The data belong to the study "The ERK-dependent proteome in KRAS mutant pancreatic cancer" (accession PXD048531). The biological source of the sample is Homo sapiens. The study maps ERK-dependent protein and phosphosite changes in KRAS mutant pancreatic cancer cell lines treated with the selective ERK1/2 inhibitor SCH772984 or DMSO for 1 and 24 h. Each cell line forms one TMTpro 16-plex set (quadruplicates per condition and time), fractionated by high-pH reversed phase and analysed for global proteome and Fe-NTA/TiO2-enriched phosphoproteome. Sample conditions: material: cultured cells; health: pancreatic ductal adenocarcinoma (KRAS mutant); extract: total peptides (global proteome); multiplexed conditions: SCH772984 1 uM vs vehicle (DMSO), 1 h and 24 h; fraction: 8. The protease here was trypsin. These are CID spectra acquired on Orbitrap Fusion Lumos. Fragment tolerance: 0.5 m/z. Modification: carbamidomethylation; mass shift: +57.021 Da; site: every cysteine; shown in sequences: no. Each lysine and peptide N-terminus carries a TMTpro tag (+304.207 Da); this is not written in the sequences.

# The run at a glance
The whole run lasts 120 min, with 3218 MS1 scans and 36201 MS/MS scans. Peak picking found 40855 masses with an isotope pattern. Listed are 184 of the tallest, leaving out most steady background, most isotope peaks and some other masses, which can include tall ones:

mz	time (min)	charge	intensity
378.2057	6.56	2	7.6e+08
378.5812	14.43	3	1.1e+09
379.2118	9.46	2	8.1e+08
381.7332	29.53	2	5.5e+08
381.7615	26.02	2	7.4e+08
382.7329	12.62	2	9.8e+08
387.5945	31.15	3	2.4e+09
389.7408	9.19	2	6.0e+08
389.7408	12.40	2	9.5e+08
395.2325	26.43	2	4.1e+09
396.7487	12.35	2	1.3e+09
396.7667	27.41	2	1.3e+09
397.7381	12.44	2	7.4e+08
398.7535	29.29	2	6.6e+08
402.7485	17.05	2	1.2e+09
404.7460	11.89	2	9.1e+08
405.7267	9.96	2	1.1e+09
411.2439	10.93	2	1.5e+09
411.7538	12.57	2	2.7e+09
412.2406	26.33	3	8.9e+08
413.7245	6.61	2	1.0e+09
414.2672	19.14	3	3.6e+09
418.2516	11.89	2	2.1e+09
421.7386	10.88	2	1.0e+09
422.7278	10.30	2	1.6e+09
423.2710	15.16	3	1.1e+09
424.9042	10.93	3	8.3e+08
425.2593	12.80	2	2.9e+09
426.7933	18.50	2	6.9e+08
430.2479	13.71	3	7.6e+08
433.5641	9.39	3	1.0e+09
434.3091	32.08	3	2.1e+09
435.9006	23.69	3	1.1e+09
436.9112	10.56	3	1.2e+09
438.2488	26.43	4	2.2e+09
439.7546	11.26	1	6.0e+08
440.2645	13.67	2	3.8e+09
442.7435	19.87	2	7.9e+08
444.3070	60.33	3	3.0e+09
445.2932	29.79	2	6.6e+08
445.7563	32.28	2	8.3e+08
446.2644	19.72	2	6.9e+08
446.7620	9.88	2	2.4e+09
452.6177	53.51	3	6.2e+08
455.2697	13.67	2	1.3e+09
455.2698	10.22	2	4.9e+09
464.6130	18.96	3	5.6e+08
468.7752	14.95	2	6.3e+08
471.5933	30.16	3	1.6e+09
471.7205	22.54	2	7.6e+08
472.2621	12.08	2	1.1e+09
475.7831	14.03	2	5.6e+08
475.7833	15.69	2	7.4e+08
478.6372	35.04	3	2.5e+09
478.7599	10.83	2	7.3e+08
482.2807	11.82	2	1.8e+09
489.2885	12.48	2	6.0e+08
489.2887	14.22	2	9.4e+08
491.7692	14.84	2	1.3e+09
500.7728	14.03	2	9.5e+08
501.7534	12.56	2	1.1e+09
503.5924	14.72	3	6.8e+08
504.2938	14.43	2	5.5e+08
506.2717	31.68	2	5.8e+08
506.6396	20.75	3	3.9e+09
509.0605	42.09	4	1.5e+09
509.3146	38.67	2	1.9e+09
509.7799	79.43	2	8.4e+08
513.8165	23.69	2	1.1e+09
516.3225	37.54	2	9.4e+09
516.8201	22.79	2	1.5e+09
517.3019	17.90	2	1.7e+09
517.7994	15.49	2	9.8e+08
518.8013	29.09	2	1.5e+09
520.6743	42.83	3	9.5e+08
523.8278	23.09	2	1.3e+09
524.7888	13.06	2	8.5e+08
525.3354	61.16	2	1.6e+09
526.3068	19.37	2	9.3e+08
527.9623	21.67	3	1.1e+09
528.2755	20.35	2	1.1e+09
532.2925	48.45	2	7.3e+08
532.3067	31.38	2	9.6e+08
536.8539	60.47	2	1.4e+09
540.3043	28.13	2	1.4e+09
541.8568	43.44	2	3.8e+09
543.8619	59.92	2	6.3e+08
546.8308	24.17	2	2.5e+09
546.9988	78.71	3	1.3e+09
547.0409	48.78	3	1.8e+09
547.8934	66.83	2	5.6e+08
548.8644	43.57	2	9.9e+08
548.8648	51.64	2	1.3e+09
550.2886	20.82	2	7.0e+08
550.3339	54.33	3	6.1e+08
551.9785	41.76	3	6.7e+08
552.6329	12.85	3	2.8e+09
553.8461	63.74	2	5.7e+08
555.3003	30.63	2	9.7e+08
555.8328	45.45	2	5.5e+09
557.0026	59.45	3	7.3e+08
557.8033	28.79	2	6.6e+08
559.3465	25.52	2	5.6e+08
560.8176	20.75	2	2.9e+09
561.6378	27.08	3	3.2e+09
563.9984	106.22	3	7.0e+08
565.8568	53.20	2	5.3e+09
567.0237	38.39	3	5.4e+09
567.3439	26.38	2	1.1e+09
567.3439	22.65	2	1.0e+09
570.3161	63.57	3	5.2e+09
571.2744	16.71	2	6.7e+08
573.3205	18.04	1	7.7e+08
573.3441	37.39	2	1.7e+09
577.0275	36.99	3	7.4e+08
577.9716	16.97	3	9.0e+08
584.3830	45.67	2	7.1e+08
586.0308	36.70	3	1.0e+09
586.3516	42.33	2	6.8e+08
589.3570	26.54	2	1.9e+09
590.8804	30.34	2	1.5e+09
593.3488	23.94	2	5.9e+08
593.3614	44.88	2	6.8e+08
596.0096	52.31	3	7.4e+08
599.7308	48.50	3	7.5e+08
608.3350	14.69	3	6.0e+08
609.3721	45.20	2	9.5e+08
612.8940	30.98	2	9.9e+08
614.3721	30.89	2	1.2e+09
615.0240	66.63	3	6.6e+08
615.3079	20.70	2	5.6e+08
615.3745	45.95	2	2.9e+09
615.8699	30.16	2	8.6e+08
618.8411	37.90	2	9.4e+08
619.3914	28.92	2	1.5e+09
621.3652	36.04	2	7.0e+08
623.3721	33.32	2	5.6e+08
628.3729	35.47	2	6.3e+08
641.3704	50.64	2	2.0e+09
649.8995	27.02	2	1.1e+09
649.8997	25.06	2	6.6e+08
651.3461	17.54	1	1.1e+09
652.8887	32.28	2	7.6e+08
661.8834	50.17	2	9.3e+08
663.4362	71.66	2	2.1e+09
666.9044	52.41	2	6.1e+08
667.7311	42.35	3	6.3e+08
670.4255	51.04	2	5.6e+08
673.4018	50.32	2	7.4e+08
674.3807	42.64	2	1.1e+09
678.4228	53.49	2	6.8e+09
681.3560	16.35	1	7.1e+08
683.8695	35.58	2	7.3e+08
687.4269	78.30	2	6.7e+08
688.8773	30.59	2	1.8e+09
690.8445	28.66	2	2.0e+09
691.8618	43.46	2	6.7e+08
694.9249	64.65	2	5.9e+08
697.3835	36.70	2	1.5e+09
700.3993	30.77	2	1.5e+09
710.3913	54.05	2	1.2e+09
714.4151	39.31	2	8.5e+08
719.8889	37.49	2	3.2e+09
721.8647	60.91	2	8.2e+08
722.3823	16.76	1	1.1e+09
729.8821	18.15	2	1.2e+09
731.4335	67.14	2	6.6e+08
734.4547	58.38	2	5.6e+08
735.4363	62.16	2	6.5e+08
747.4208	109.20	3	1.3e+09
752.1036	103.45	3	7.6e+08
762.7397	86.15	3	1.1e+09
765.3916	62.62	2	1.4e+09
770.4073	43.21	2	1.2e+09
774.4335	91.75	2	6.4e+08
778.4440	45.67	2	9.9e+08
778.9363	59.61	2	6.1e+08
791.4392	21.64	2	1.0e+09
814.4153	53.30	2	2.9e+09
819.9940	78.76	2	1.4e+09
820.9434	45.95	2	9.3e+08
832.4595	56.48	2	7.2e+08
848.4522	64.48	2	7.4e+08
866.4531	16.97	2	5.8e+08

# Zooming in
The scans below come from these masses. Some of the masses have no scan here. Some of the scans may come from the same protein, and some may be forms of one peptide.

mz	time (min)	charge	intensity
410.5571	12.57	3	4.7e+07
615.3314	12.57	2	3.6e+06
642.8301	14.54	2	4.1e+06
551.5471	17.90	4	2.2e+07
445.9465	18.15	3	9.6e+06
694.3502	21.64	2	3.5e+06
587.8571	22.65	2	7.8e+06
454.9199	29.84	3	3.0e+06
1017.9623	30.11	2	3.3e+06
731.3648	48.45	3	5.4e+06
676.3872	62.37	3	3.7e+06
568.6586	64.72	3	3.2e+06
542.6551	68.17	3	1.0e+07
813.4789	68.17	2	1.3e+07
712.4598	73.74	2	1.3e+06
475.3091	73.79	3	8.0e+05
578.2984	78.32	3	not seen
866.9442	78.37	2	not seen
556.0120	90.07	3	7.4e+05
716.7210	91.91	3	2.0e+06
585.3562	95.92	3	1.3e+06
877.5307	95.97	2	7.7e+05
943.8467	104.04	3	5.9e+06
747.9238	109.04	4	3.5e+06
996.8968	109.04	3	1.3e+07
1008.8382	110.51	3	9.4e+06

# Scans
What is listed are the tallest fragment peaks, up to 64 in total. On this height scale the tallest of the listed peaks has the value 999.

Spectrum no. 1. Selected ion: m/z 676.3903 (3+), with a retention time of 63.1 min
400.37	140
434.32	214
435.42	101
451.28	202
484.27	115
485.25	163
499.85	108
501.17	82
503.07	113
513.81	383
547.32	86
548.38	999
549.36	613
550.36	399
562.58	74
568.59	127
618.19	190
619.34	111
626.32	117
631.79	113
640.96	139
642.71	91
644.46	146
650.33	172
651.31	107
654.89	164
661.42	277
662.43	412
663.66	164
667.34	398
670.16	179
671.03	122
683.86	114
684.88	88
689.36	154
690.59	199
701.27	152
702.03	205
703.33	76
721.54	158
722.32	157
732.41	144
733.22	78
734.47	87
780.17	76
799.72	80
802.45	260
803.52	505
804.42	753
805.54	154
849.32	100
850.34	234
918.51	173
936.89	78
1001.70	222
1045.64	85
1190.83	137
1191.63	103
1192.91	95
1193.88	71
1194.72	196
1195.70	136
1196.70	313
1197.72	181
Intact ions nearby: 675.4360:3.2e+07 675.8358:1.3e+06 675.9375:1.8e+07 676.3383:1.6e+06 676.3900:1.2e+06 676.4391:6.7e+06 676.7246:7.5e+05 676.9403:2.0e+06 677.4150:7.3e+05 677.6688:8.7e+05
Suggested sequence: YPPHLNPQDPLK (99%)
Source protein: Nuclear factor 1 C-type (NFIC, P08651)
Fragment ions: 400.37 (b4(2+)), 434.32 (y1-NH3), 451.28 (y1), 501.17 (y6(2+)), 513.81 (b6(2+)), 547.32 (b2-H2O or y2-NH3), 562.58 (b7(2+)), 626.32 (b8(2+)), 644.46 (y3-NH3 or b3-H2O), 661.42 (y3), 662.43 (b3), 683.86 (b9(2+) or y9(2+)), 732.41 (b10(2+) or y10(2+)), 1001.70 (y6)

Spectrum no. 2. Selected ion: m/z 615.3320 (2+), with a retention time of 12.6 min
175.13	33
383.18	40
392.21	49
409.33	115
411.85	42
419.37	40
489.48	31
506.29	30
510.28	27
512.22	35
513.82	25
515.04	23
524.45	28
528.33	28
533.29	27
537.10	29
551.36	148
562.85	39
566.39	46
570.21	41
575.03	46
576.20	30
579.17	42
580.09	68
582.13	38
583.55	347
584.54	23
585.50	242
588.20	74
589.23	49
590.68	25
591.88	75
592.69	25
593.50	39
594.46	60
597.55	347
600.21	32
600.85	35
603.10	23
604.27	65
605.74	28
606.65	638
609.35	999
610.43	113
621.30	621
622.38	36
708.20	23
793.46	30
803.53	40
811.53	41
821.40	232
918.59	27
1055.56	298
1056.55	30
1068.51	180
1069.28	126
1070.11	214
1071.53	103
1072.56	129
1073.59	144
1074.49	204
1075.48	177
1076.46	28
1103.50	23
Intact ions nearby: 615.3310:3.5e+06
Suggested sequence: NSDSLPHR (99%)
Source protein: N-alpha-acetyltransferase 15, NatA auxiliary subunit (NAA15, Q9BXJ9)
Fragment ions: 175.13 (y1), 392.21 (y3-NH3), 409.33 (y3), 419.37 (b1), 506.29 (b2), 604.27 (b3-NH3), 606.65 (precursor-H2O(2+)), 609.35 (y5), 610.43 (y5 iso1), 621.30 (b3), 622.38 (b3 iso1), 811.53 (y7), 821.40 (b5), 918.59 (b6), 1055.56 (b7), 1056.55 (b7 iso1)

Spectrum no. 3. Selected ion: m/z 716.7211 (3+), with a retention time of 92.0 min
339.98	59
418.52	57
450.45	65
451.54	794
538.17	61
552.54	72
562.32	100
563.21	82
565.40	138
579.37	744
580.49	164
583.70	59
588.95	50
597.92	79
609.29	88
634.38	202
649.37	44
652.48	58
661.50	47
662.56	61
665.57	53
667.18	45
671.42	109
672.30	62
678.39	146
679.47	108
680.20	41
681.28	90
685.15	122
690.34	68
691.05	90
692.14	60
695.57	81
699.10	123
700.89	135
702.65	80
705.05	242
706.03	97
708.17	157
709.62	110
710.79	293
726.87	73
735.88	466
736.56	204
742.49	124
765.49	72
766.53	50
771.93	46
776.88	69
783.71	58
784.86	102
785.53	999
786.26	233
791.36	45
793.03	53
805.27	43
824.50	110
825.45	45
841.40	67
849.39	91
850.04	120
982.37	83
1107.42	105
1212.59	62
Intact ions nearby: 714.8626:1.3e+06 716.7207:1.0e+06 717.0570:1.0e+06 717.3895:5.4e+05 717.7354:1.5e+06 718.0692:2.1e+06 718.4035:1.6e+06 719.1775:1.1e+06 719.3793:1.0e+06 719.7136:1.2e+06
Suggested sequence: LFSLGCTEEEVQK (99%)
Source protein: Transcription termination factor 1, mitochondrial (MTERF1, Q99551)
Fragment ions: 339.98 (y3(2+)), 451.54 (y1), 562.32 (y2-NH3), 565.40 (b2), 579.37 (y2), 580.49 (y2 iso1), 597.92 (b8-H2O(2+)), 634.38 (b3-H2O), 652.48 (b3), 661.50 (y3-NH3), 671.42 (b9(2+)), 678.39 (y3), 710.79 (precursor-H2O(3+)), 726.87 (b10-H2O(2+)), 735.88 (b10(2+)), 765.49 (b4), 785.53 (b11(2+)), 849.39 (b12(2+)), 982.37 (b6), 1212.59 (b8)

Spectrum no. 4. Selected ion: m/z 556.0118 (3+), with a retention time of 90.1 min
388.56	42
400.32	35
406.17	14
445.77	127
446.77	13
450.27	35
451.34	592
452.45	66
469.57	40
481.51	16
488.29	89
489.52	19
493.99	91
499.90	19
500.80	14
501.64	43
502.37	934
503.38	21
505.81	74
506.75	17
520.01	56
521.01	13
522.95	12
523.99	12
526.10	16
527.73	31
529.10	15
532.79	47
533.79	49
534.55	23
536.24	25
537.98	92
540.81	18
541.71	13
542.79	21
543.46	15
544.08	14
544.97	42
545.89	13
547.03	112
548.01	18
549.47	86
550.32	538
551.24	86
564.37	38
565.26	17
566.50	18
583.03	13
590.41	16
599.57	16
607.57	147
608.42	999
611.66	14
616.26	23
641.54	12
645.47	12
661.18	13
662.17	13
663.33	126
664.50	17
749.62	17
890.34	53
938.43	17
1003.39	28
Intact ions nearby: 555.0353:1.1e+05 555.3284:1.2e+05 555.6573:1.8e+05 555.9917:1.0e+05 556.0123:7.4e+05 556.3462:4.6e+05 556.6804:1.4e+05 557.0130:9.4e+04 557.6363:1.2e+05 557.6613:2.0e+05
Suggested sequence: TPLCNLLVK (99%)
Source protein: Protein C-mannosyl-transferase DPY19L1 (DPY19L1, Q2PZI1)
Fragment ions: 445.77 (b5(2+) or y5(2+)), 451.34 (y1), 452.45 (y1 iso1), 502.37 (b6(2+)), 550.32 (y2), 551.24 (y2 iso1), 608.42 (b8(2+)), 616.26 (b3), 663.33 (y3), 664.50 (y3 iso1), 890.34 (b5), 1003.39 (b6)

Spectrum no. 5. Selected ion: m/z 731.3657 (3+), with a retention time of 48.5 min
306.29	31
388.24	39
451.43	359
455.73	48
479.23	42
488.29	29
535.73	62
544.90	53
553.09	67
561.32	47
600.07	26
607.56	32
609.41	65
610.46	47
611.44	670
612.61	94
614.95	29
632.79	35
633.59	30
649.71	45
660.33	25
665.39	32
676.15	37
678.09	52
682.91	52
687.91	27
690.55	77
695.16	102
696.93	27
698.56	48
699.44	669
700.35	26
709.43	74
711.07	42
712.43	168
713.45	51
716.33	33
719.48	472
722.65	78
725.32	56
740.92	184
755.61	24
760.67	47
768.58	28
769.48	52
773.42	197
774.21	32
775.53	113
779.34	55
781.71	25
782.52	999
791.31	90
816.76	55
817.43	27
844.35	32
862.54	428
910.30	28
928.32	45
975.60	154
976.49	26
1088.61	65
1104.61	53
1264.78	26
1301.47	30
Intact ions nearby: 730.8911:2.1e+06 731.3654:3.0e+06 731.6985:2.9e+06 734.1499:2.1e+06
Suggested sequence: ENQVSIECDTTCK (99%)
Source protein: NF-X1-type zinc finger protein NFXL1 (NFXL1, Q6ZNB6)
Fragment ions: 306.29 (y2(2+)), 451.43 (y1), 544.90 (y6(2+)), 609.41 (y7(2+)), 611.44 (y2), 612.61 (y2 iso1), 690.55 (b9(2+)), 709.43 (y9(2+)), 712.43 (y3), 713.45 (y3 iso1), 740.92 (b10(2+)), 775.53 (b4), 782.52 (b11-H2O(2+)), 791.31 (b11(2+)), 862.54 (b5), 975.60 (b6), 976.49 (b6 iso1), 1088.61 (y6), 1104.61 (b7), 1264.78 (b8)

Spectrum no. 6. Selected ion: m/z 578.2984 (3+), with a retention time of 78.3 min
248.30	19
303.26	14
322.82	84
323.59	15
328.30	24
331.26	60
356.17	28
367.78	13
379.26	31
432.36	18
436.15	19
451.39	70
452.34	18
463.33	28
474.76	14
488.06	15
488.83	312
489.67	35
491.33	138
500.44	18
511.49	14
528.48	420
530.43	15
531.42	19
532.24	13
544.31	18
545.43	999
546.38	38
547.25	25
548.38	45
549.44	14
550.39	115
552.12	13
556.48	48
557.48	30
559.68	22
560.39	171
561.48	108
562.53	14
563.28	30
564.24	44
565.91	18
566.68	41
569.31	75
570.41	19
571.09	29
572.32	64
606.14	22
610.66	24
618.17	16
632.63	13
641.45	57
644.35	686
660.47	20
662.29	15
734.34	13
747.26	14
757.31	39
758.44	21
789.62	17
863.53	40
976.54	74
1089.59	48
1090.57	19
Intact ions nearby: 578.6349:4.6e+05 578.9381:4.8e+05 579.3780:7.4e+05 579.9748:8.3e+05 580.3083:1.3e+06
Suggested sequence: NWEEIIPEDQR (98%)
Source protein: Chromodomain-helicase-DNA-binding protein 1 (CHD1, O14646)
Fragment ions: 322.82 (y5(2+)), 379.26 (y6(2+)), 488.83 (b5(2+)), 491.33 (y8-H2O(2+)), 545.43 (b6(2+)), 644.35 (y5), 757.31 (y6), 758.44 (y6 iso1), 863.53 (b4), 976.54 (b5), 1089.59 (b6), 1090.57 (b6 iso1)

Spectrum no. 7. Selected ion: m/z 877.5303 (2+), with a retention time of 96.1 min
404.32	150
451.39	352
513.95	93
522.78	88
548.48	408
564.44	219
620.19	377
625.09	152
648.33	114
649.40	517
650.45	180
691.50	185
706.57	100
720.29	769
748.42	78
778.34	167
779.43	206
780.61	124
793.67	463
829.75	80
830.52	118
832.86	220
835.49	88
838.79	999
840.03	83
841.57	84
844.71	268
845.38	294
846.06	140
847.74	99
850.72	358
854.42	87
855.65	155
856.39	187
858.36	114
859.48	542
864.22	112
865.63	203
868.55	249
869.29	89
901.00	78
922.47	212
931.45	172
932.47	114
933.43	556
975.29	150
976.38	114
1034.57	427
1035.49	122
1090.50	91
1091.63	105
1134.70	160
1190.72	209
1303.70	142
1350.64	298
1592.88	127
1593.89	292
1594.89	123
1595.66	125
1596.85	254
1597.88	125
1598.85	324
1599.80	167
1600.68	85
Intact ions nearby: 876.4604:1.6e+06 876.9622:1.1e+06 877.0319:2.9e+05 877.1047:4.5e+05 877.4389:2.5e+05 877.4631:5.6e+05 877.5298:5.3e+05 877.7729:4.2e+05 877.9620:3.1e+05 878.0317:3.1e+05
Suggested sequence: SLDVLSDGVLK (99%)
Source protein: Inhibitor of Bruton tyrosine kinase (IBTK, Q9P2D0)
Fragment ions: 451.39 (y1), 564.44 (y2), 620.19 (b3), 691.50 (a4), 720.29 (y4), 835.49 (y5), 868.55 (precursor-H2O(2+)), 922.47 (y6), 1034.57 (b7), 1091.63 (b8), 1134.70 (y8), 1190.72 (b9), 1303.70 (b10)

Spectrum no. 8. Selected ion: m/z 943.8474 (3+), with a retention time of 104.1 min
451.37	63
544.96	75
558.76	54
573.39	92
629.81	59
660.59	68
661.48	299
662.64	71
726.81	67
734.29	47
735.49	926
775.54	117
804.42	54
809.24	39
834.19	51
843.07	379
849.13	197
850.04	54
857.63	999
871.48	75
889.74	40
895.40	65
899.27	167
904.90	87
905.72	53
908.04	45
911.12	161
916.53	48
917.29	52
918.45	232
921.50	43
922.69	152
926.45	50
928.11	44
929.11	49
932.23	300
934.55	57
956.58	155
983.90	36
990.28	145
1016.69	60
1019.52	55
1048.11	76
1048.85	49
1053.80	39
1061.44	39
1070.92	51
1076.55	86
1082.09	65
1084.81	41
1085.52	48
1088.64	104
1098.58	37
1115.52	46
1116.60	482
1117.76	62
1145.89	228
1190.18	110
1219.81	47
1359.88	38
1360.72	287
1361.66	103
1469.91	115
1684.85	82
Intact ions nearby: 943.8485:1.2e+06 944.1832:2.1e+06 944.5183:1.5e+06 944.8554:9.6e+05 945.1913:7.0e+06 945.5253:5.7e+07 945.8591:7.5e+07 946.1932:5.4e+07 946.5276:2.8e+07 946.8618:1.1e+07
Suggested sequence: SPSLDNPTPFPNLGPSENPLK (99%)
Source protein: Interferon regulatory factor 3 (IRF3, Q14653)
Fragment ions: 451.37 (y1), 544.96 (y7(2+)), 573.39 (y8(2+)), 661.48 (y3), 662.64 (y3 iso1), 735.49 (y11(2+)), 775.54 (y4), 804.42 (b5), 809.24 (y12(2+)), 843.07 (b13(2+)), 857.63 (y13(2+)), 871.48 (b14(2+)), 899.27 (y14-H2O(2+)), 908.04 (y14(2+)), 911.12 (b15-H2O(2+)), 918.45 (b6), 956.58 (y15(2+)), 1088.64 (y7), 1098.58 (b8-H2O), 1116.60 (b8), 1117.76 (b8 iso1), 1190.18 (b20(2+)), 1219.81 (y20(2+)), 1360.72 (b10), 1361.66 (b10 iso1), 1469.91 (y11), 1684.85 (b13)

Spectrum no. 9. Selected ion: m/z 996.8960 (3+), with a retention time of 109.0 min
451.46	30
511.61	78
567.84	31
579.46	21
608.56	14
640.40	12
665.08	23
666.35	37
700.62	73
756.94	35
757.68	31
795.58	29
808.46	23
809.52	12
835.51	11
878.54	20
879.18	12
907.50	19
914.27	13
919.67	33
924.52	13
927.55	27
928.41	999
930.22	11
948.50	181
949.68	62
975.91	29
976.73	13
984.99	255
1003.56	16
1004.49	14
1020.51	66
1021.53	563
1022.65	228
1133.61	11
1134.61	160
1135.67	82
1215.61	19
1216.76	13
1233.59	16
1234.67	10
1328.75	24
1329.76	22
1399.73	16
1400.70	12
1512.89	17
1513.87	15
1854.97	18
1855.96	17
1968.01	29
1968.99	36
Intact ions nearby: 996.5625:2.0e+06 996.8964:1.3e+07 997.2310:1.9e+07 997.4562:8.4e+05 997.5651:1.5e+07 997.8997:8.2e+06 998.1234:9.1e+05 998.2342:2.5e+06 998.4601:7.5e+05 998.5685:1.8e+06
Suggested sequence: TDLSNIPGLLAIDQVLPEESQK (99%)
Source protein: WD repeat-containing protein 44 (WDR44, Q5JSH3)
Fragment ions: 451.46 (y1), 567.84 (y7(2+)), 579.46 (y2), 665.08 (b10(2+)), 666.35 (y3), 700.62 (b11(2+)), 756.94 (b12(2+)), 924.52 (y5), 928.41 (b15(2+)), 948.50 (b6), 949.68 (b6 iso1), 984.99 (b16(2+)), 1021.53 (y6), 1022.65 (y6 iso1), 1134.61 (y7), 1135.67 (y7 iso1), 1328.75 (b10), 1329.76 (b10 iso1), 1512.89 (b12), 1513.87 (b12 iso1), 1968.01 (b16), 1968.99 (b16 iso1)

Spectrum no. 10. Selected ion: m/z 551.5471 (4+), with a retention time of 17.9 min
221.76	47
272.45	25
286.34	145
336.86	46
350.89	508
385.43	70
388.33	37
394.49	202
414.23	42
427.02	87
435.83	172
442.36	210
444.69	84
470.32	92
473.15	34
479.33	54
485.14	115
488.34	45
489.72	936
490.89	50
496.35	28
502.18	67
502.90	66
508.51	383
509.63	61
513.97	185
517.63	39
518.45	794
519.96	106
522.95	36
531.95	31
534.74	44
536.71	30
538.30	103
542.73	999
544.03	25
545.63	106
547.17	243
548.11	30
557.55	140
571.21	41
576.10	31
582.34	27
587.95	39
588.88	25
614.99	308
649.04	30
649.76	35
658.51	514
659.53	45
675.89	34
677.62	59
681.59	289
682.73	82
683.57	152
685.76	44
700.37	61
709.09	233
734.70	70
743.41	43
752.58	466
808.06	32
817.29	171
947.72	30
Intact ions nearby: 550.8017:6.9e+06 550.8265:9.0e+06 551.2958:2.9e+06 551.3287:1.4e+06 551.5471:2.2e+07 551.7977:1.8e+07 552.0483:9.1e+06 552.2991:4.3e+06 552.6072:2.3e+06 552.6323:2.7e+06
Suggested sequence: HEESTSDKKDD (99%)
Source protein: Lysophosphatidylcholine acyltransferase 2 (LPCAT2, Q7L5N7)
Fragment ions: 286.34 (b2(2+)), 350.89 (b3(2+)), 394.49 (b4(2+)), 414.23 (a1), 435.83 (b5-H2O(2+)), 442.36 (b1), 444.69 (b5(2+)), 488.34 (b6(2+)), 508.51 (b8(3+)), 545.63 (b7(2+)), 547.17 (precursor-H2O(4+)), 557.55 (y4(2+)), 571.21 (b2), 614.99 (y5(2+)), 658.51 (y6(2+)), 681.59 (y3), 682.73 (y3 iso1), 700.37 (b3), 709.09 (y7(2+)), 752.58 (y8(2+)), 817.29 (y9(2+))

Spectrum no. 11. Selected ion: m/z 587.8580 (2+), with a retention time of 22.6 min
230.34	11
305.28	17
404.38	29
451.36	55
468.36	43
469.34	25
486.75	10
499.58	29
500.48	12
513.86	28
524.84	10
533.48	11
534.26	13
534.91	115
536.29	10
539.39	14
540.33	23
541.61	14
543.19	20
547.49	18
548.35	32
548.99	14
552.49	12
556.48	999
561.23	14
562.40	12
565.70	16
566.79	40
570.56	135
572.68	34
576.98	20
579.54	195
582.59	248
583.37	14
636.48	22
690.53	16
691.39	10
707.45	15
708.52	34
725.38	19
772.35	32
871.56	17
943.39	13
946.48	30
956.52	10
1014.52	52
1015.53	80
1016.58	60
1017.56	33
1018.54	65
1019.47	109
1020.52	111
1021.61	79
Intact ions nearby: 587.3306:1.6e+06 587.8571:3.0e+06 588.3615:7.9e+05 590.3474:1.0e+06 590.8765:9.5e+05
Suggested sequence: TGRAPRGR (85%)
Source protein: Protein C-mannosyl-transferase DPY19L1 (DPY19L1, Q2PZI1)
Fragment ions: 468.36 (y4-NH3), 556.48 (y5)

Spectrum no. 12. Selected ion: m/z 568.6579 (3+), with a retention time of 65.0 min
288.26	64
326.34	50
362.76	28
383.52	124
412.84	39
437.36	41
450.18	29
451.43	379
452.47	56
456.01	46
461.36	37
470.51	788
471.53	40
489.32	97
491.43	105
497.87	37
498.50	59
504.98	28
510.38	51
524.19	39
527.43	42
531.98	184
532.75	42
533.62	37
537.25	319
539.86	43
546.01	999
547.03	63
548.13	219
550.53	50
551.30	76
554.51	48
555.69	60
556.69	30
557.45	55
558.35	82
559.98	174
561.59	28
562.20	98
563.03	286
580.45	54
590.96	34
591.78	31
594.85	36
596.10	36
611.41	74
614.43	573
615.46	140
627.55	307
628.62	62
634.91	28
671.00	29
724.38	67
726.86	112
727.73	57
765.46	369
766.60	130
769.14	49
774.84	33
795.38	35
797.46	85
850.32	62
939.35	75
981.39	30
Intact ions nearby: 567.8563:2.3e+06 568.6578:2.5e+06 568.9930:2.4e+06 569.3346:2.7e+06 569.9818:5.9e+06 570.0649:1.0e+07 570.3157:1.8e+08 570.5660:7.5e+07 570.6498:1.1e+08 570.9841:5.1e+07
Suggested sequence: FQGQPDIYK (98%)
Source protein: Paired amphipathic helix protein Sin3a (SIN3A, Q96ST3)
Fragment ions: 383.52 (b4(2+)), 451.43 (y1), 470.51 (y5(2+)), 489.32 (b6(2+)), 546.01 (b7(2+)), 580.45 (b2), 614.43 (y2), 615.46 (y2 iso1), 627.55 (b8(2+)), 765.46 (b4), 766.60 (b4 iso1)

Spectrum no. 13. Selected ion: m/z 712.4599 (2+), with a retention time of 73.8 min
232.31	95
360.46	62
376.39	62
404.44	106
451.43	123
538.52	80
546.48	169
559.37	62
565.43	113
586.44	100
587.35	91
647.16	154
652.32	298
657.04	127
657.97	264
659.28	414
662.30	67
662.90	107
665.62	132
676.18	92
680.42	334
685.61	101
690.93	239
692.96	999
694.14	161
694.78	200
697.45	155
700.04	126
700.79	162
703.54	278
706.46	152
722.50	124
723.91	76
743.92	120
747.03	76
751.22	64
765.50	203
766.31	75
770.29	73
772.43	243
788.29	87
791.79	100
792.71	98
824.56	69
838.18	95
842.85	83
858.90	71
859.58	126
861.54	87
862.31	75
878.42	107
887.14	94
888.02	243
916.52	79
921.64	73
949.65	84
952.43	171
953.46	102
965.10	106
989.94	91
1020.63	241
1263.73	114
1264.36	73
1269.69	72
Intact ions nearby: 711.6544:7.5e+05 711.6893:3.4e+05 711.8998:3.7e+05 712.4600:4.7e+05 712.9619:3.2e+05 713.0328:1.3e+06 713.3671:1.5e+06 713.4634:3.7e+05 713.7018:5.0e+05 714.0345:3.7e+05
Suggested sequence: VAALISGGK (99%)
Source protein: Diphthine--ammonia ligase (DPH6, Q7L8W6)
Fragment ions: 376.39 (a1), 404.44 (b1), 451.43 (y1), 546.48 (b3), 565.43 (y3), 652.32 (y4), 659.28 (b4), 703.54 (precursor-H2O(2+)), 765.50 (y5), 766.31 (y5 iso1), 772.43 (b5), 859.58 (b6), 861.54 (y6-NH3), 878.42 (y6), 916.52 (b7), 949.65 (y7), 1020.63 (y8)

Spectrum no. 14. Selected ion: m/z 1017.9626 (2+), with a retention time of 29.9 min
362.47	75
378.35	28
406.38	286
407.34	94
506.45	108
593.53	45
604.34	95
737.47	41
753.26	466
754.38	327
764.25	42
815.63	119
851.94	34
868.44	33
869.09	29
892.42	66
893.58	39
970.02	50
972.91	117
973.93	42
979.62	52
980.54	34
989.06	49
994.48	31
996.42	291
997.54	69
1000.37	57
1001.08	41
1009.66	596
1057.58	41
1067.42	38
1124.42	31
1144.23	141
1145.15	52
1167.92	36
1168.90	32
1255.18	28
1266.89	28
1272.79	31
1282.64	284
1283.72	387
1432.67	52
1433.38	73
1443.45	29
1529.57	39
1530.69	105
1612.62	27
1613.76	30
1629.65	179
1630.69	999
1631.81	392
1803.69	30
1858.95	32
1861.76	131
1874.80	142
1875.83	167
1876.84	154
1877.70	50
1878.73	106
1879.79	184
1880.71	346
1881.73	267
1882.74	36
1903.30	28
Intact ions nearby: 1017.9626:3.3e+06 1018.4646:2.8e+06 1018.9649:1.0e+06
Suggested sequence: TPTCQSSTDCSPYAR (99%)
Source protein: Kinesin-like protein KIF20A (KIF20A, O95235)
Fragment ions: 378.35 (a1), 406.38 (b1), 407.34 (b1 iso1), 506.45 (y4), 593.53 (y5), 604.34 (b3), 753.26 (y6), 764.25 (b4), 815.63 (y14(2+)), 868.44 (y7), 892.42 (b5), 893.58 (b5 iso1), 979.62 (b6), 980.54 (b6 iso1), 1282.64 (b9), 1529.57 (b11), 1612.62 (y14-NH3), 1613.76 (y14-NH3 iso1), 1629.65 (y14)

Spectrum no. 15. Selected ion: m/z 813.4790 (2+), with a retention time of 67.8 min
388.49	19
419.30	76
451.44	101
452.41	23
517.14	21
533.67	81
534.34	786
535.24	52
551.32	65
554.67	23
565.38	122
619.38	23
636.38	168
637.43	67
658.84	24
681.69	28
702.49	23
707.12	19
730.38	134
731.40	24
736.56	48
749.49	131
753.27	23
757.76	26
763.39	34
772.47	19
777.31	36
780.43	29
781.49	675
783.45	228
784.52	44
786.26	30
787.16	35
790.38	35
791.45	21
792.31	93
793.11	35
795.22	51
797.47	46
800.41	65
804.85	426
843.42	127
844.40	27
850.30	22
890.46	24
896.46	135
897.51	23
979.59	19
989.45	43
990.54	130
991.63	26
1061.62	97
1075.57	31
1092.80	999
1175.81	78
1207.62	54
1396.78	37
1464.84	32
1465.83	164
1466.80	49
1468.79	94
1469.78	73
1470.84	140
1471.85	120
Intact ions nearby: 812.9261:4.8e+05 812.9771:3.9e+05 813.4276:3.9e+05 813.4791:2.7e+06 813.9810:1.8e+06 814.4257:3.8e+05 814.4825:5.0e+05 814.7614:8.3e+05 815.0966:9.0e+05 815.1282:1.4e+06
Suggested sequence: NDPVLFANK (99%)
Source protein: Lysophosphatidylcholine acyltransferase 2 (LPCAT2, Q7L5N7)
Fragment ions: 419.30 (b1), 451.44 (y1), 452.41 (y1 iso1), 534.34 (b2), 535.24 (b2 iso1), 565.38 (y2), 619.38 (y3-NH3), 636.38 (y3), 637.43 (y3 iso1), 702.49 (a4), 730.38 (b4), 731.40 (b4 iso1), 783.45 (y4), 784.52 (y4 iso1), 804.85 (precursor-H2O(2+)), 843.42 (b5), 844.40 (b5 iso1), 896.46 (y5), 897.51 (y5 iso1), 990.54 (b6), 991.63 (b6 iso1), 1061.62 (b7), 1075.57 (y7-NH3), 1092.80 (y7), 1175.81 (b8)

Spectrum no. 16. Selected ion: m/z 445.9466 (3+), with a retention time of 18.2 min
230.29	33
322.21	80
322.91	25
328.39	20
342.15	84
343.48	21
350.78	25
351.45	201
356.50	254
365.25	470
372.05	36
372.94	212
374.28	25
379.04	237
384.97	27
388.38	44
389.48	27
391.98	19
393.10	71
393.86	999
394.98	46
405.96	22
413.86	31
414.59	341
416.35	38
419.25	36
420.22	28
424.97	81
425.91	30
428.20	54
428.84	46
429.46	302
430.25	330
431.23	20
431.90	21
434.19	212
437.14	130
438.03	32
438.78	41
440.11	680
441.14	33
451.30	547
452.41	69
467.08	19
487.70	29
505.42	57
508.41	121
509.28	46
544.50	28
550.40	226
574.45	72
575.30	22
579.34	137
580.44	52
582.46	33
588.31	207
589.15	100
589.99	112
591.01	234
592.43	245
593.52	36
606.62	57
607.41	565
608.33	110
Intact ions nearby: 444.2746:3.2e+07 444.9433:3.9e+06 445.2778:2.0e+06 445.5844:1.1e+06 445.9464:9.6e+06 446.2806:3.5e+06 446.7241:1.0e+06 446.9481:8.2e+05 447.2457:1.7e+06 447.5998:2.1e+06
Suggested sequence: TVSHGVK (99%)
Source protein: Inhibitor of Bruton tyrosine kinase (IBTK, Q9P2D0)
Fragment ions: 356.50 (b4-H2O(2+)), 365.25 (b4(2+)), 372.94 (y4(2+)), 393.86 (b5(2+)), 440.11 (precursor-H2O(3+)), 451.30 (y1), 452.41 (y1 iso1), 505.42 (b2), 550.40 (y2), 592.43 (b3), 593.52 (b3 iso1), 607.41 (y3), 608.33 (y3 iso1)

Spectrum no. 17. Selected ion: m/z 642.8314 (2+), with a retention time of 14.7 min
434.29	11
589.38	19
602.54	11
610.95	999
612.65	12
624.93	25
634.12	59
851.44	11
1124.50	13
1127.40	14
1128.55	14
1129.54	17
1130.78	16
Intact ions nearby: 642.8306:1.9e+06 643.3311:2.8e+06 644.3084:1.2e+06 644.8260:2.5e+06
Suggested sequence: ESLM(ox)NQSR (90%)
Source protein: COMM domain-containing protein 1 (COMMD1, Q8N668)
Fragment ions: 434.29 (b1)

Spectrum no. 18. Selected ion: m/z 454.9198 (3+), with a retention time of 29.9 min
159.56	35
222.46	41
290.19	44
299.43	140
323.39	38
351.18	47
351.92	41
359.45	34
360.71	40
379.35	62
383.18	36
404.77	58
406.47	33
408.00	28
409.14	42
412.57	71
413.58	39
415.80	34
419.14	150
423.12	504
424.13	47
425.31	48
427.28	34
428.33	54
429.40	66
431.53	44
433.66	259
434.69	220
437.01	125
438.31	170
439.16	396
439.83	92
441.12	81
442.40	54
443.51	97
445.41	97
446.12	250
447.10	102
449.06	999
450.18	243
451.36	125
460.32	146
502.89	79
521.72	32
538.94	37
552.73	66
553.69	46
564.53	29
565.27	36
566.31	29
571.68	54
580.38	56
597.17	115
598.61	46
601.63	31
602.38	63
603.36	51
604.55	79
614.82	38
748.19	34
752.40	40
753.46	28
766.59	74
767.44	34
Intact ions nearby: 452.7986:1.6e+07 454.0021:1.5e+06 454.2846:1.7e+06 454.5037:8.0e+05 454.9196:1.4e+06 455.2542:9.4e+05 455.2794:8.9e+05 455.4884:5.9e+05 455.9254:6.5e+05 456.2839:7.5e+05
Suggested sequence: STSWHTALR (85%)
Source protein: Triple functional domain protein (TRIO, O75962)
Fragment ions: 299.43 (y5(2+)), 443.51 (b5-H2O(2+)), 449.06 (precursor-H2O(3+)), 460.32 (y4), 580.38 (b3), 597.17 (y5)

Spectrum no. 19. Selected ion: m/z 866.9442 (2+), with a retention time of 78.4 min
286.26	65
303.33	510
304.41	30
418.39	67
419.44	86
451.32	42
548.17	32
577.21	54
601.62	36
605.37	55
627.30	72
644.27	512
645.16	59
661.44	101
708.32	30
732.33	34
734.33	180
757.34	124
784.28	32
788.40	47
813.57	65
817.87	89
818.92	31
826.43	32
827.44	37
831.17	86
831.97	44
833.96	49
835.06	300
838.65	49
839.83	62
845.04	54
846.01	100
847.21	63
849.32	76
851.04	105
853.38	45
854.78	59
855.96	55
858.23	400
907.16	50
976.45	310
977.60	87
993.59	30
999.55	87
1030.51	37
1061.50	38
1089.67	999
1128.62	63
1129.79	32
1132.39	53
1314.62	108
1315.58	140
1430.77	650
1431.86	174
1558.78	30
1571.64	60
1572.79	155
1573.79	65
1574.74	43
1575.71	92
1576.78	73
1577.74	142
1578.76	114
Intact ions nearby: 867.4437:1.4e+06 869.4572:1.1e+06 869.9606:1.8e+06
Same neutral mass as scan 6, in a different charge state and at about the same time. Recurring here: scan 6's b5, b6, y5 and y6.
Suggested sequence: NWEEIIPEDQR (99%)
Source protein: Chromodomain-helicase-DNA-binding protein 1 (CHD1, O14646)
Fragment ions: 303.33 (y2), 419.44 (b1), 605.37 (b2), 627.30 (y5-NH3), 644.27 (y5), 645.16 (y5 iso1), 734.33 (b3), 757.34 (y6), 853.38 (y7-NH3), 858.23 (precursor-H2O(2+)), 976.45 (b5), 977.60 (b5 iso1), 999.55 (y8), 1061.50 (a6), 1089.67 (b6), 1128.62 (y9), 1129.79 (y9 iso1), 1314.62 (y10), 1315.58 (b8), 1430.77 (b9), 1431.86 (b9 iso1), 1558.78 (b10)

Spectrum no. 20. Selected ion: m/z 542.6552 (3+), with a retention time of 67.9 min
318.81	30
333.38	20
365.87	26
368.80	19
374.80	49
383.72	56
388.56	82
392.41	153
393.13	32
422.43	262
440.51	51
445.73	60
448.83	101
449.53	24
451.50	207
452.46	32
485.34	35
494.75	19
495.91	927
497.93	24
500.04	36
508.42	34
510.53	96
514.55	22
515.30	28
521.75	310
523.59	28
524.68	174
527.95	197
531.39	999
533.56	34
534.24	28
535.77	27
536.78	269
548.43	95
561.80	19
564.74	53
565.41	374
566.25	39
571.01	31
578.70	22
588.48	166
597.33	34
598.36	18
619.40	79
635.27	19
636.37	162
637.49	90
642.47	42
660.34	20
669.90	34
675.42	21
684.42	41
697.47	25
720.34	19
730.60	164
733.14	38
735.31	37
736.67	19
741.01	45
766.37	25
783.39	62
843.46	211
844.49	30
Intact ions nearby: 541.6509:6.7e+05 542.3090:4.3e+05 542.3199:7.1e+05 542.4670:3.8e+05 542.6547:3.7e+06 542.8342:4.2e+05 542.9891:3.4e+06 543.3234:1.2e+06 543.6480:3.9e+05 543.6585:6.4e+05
Same neutral mass as scan 15, at another charge and at about the same time. The peaks in common include scan 15's b2, b4, b5, y1, y2, y3 and y4.
Suggested sequence: NDPVLFANK (99%)
Source protein: Lysophosphatidylcholine acyltransferase 2 (LPCAT2, Q7L5N7)
Fragment ions: 392.41 (y4(2+)), 422.43 (b5(2+)), 448.83 (y5(2+)), 451.50 (y1), 452.46 (y1 iso1), 495.91 (b6(2+)), 531.39 (b7(2+)), 534.24 (b2), 536.78 (precursor-H2O(3+)), 548.43 (y2-NH3), 565.41 (y2), 566.25 (y2 iso1), 588.48 (b8(2+)), 636.37 (y3), 637.49 (y3 iso1), 730.60 (b4), 783.39 (y4), 843.46 (b5), 844.49 (b5 iso1)

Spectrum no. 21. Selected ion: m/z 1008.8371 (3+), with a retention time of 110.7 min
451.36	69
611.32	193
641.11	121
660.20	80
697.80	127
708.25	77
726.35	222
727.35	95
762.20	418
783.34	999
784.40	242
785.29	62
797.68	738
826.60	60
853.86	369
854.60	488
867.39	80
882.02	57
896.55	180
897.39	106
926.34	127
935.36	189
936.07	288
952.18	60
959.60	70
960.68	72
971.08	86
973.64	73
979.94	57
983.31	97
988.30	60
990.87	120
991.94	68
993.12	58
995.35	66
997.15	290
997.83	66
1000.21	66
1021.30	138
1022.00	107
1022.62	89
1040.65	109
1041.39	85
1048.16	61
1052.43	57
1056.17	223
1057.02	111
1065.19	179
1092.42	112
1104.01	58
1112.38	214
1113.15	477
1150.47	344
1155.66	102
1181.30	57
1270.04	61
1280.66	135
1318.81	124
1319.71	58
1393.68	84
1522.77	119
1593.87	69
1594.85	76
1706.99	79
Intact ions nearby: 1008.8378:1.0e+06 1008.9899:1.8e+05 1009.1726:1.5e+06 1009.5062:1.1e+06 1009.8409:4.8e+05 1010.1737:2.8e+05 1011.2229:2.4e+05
Suggested sequence: NLQTCMEVLEALYDGSLGDCK (99%)
Source protein: N-alpha-acetyltransferase 15, NatA auxiliary subunit (NAA15, Q9BXJ9)
Fragment ions: 451.36 (y1), 611.32 (y2), 726.35 (y3), 727.35 (y3 iso1), 762.20 (b10(2+)), 783.34 (y4), 784.40 (y4 iso1), 797.68 (b11(2+)), 853.86 (b12(2+)), 896.55 (y5), 897.39 (y5 iso1), 935.36 (b13(2+)), 1022.62 (y7-H2O), 1040.65 (y7), 1056.17 (b16-H2O(2+)), 1065.19 (b16(2+)), 1150.47 (b18(2+)), 1155.66 (y8), 1280.66 (b8), 1318.81 (y9), 1319.71 (y9 iso1), 1393.68 (b9), 1522.77 (b10), 1593.87 (b11), 1594.85 (b11 iso1), 1706.99 (b12)

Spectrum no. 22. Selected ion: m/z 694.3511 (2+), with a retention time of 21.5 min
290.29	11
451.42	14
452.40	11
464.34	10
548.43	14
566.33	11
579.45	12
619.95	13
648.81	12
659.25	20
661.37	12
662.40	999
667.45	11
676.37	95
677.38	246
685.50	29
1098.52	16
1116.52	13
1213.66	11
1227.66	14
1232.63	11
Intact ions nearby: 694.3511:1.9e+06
Suggested sequence: QM(ox)QSEFAAR (90%)
Source protein: Golgin subfamily A member 5 (GOLGA5, Q8TBA6)
Fragment ions: 662.40 (y6-H2O), 685.50 (precursor-H2O(2+))

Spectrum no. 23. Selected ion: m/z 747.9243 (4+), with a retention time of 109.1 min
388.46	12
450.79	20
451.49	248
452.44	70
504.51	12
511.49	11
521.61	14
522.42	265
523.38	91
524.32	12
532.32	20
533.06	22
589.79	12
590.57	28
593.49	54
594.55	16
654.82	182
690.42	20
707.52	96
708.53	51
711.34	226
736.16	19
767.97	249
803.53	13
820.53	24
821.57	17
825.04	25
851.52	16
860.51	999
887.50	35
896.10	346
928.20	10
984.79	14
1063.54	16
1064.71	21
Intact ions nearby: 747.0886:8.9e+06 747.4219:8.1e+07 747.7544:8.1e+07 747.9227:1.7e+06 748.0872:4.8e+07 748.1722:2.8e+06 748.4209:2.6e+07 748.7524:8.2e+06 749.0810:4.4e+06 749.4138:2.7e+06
Suggested sequence: TDLSNIPGLLAIDQVLPEESQK (60%)
Source protein: WD repeat-containing protein 44 (WDR44, Q5JSH3), if the peptide is right
Fragment ions: 451.49 (y1), 452.44 (y1 iso1), 887.50 (y13(2+))

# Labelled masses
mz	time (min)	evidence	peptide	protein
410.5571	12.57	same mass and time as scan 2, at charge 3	NSDSLPHR	NAA15
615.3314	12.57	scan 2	NSDSLPHR	NAA15
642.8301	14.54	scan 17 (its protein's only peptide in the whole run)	ESLM(ox)NQSR	COMMD1 (rests on one peptide)
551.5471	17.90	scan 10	HEESTSDKKDD	LPCAT2
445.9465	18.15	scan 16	TVSHGVK	IBTK
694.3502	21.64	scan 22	QM(ox)QSEFAAR	GOLGA5
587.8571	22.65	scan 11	TGRAPRGR	DPY19L1
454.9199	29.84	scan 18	STSWHTALR	TRIO
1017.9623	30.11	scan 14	TPTCQSSTDCSPYAR	KIF20A
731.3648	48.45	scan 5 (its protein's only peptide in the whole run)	ENQVSIECDTTCK	NFXL1 (rests on one peptide)
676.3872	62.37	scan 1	YPPHLNPQDPLK	NFIC
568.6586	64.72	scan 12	FQGQPDIYK	SIN3A
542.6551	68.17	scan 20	NDPVLFANK	LPCAT2
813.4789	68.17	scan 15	NDPVLFANK	LPCAT2
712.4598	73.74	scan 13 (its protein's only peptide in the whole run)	VAALISGGK	DPH6 (rests on one peptide)
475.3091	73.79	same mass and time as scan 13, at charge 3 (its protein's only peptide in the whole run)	VAALISGGK	DPH6 (rests on one peptide)
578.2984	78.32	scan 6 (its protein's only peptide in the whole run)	NWEEIIPEDQR	CHD1 (rests on one peptide)
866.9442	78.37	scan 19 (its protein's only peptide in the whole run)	NWEEIIPEDQR	CHD1 (rests on one peptide)
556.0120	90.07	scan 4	TPLCNLLVK	DPY19L1
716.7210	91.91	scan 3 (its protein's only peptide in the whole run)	LFSLGCTEEEVQK	MTERF1 (rests on one peptide)
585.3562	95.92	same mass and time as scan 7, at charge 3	SLDVLSDGVLK	IBTK
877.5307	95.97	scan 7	SLDVLSDGVLK	IBTK
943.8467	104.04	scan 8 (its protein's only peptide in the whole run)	SPSLDNPTPFPNLGPSENPLK	IRF3 (rests on one peptide)
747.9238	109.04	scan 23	TDLSNIPGLLAIDQVLPEESQK (uncertain)	WDR44, if the peptide is right
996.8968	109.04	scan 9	TDLSNIPGLLAIDQVLPEESQK	WDR44
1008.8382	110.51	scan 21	NLQTCMEVLEALYDGSLGDCK	NAA15

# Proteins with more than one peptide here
- Scans 2 and 21: 2 peptides of N-alpha-acetyltransferase 15, NatA auxiliary subunit (NAA15, Q9BXJ9). These scans cover residues 758-765 and 798-818 of its 866 residues.
- Scans 4 and 11: 2 peptides of Protein C-mannosyl-transferase DPY19L1 (DPY19L1, Q2PZI1). These scans cover residues 17-24 and 644-652 of its 675 residues.
- Scans 7 and 16: 2 peptides of Inhibitor of Bruton tyrosine kinase (IBTK, Q9P2D0). These scans cover residues 911-921 and 1146-1152 of its 1353 residues.
- Scans 10, 15 and 20: 2 peptides of Lysophosphatidylcholine acyltransferase 2 (LPCAT2, Q7L5N7). These scans cover residues 297-305 and 534-544 of its 544 residues.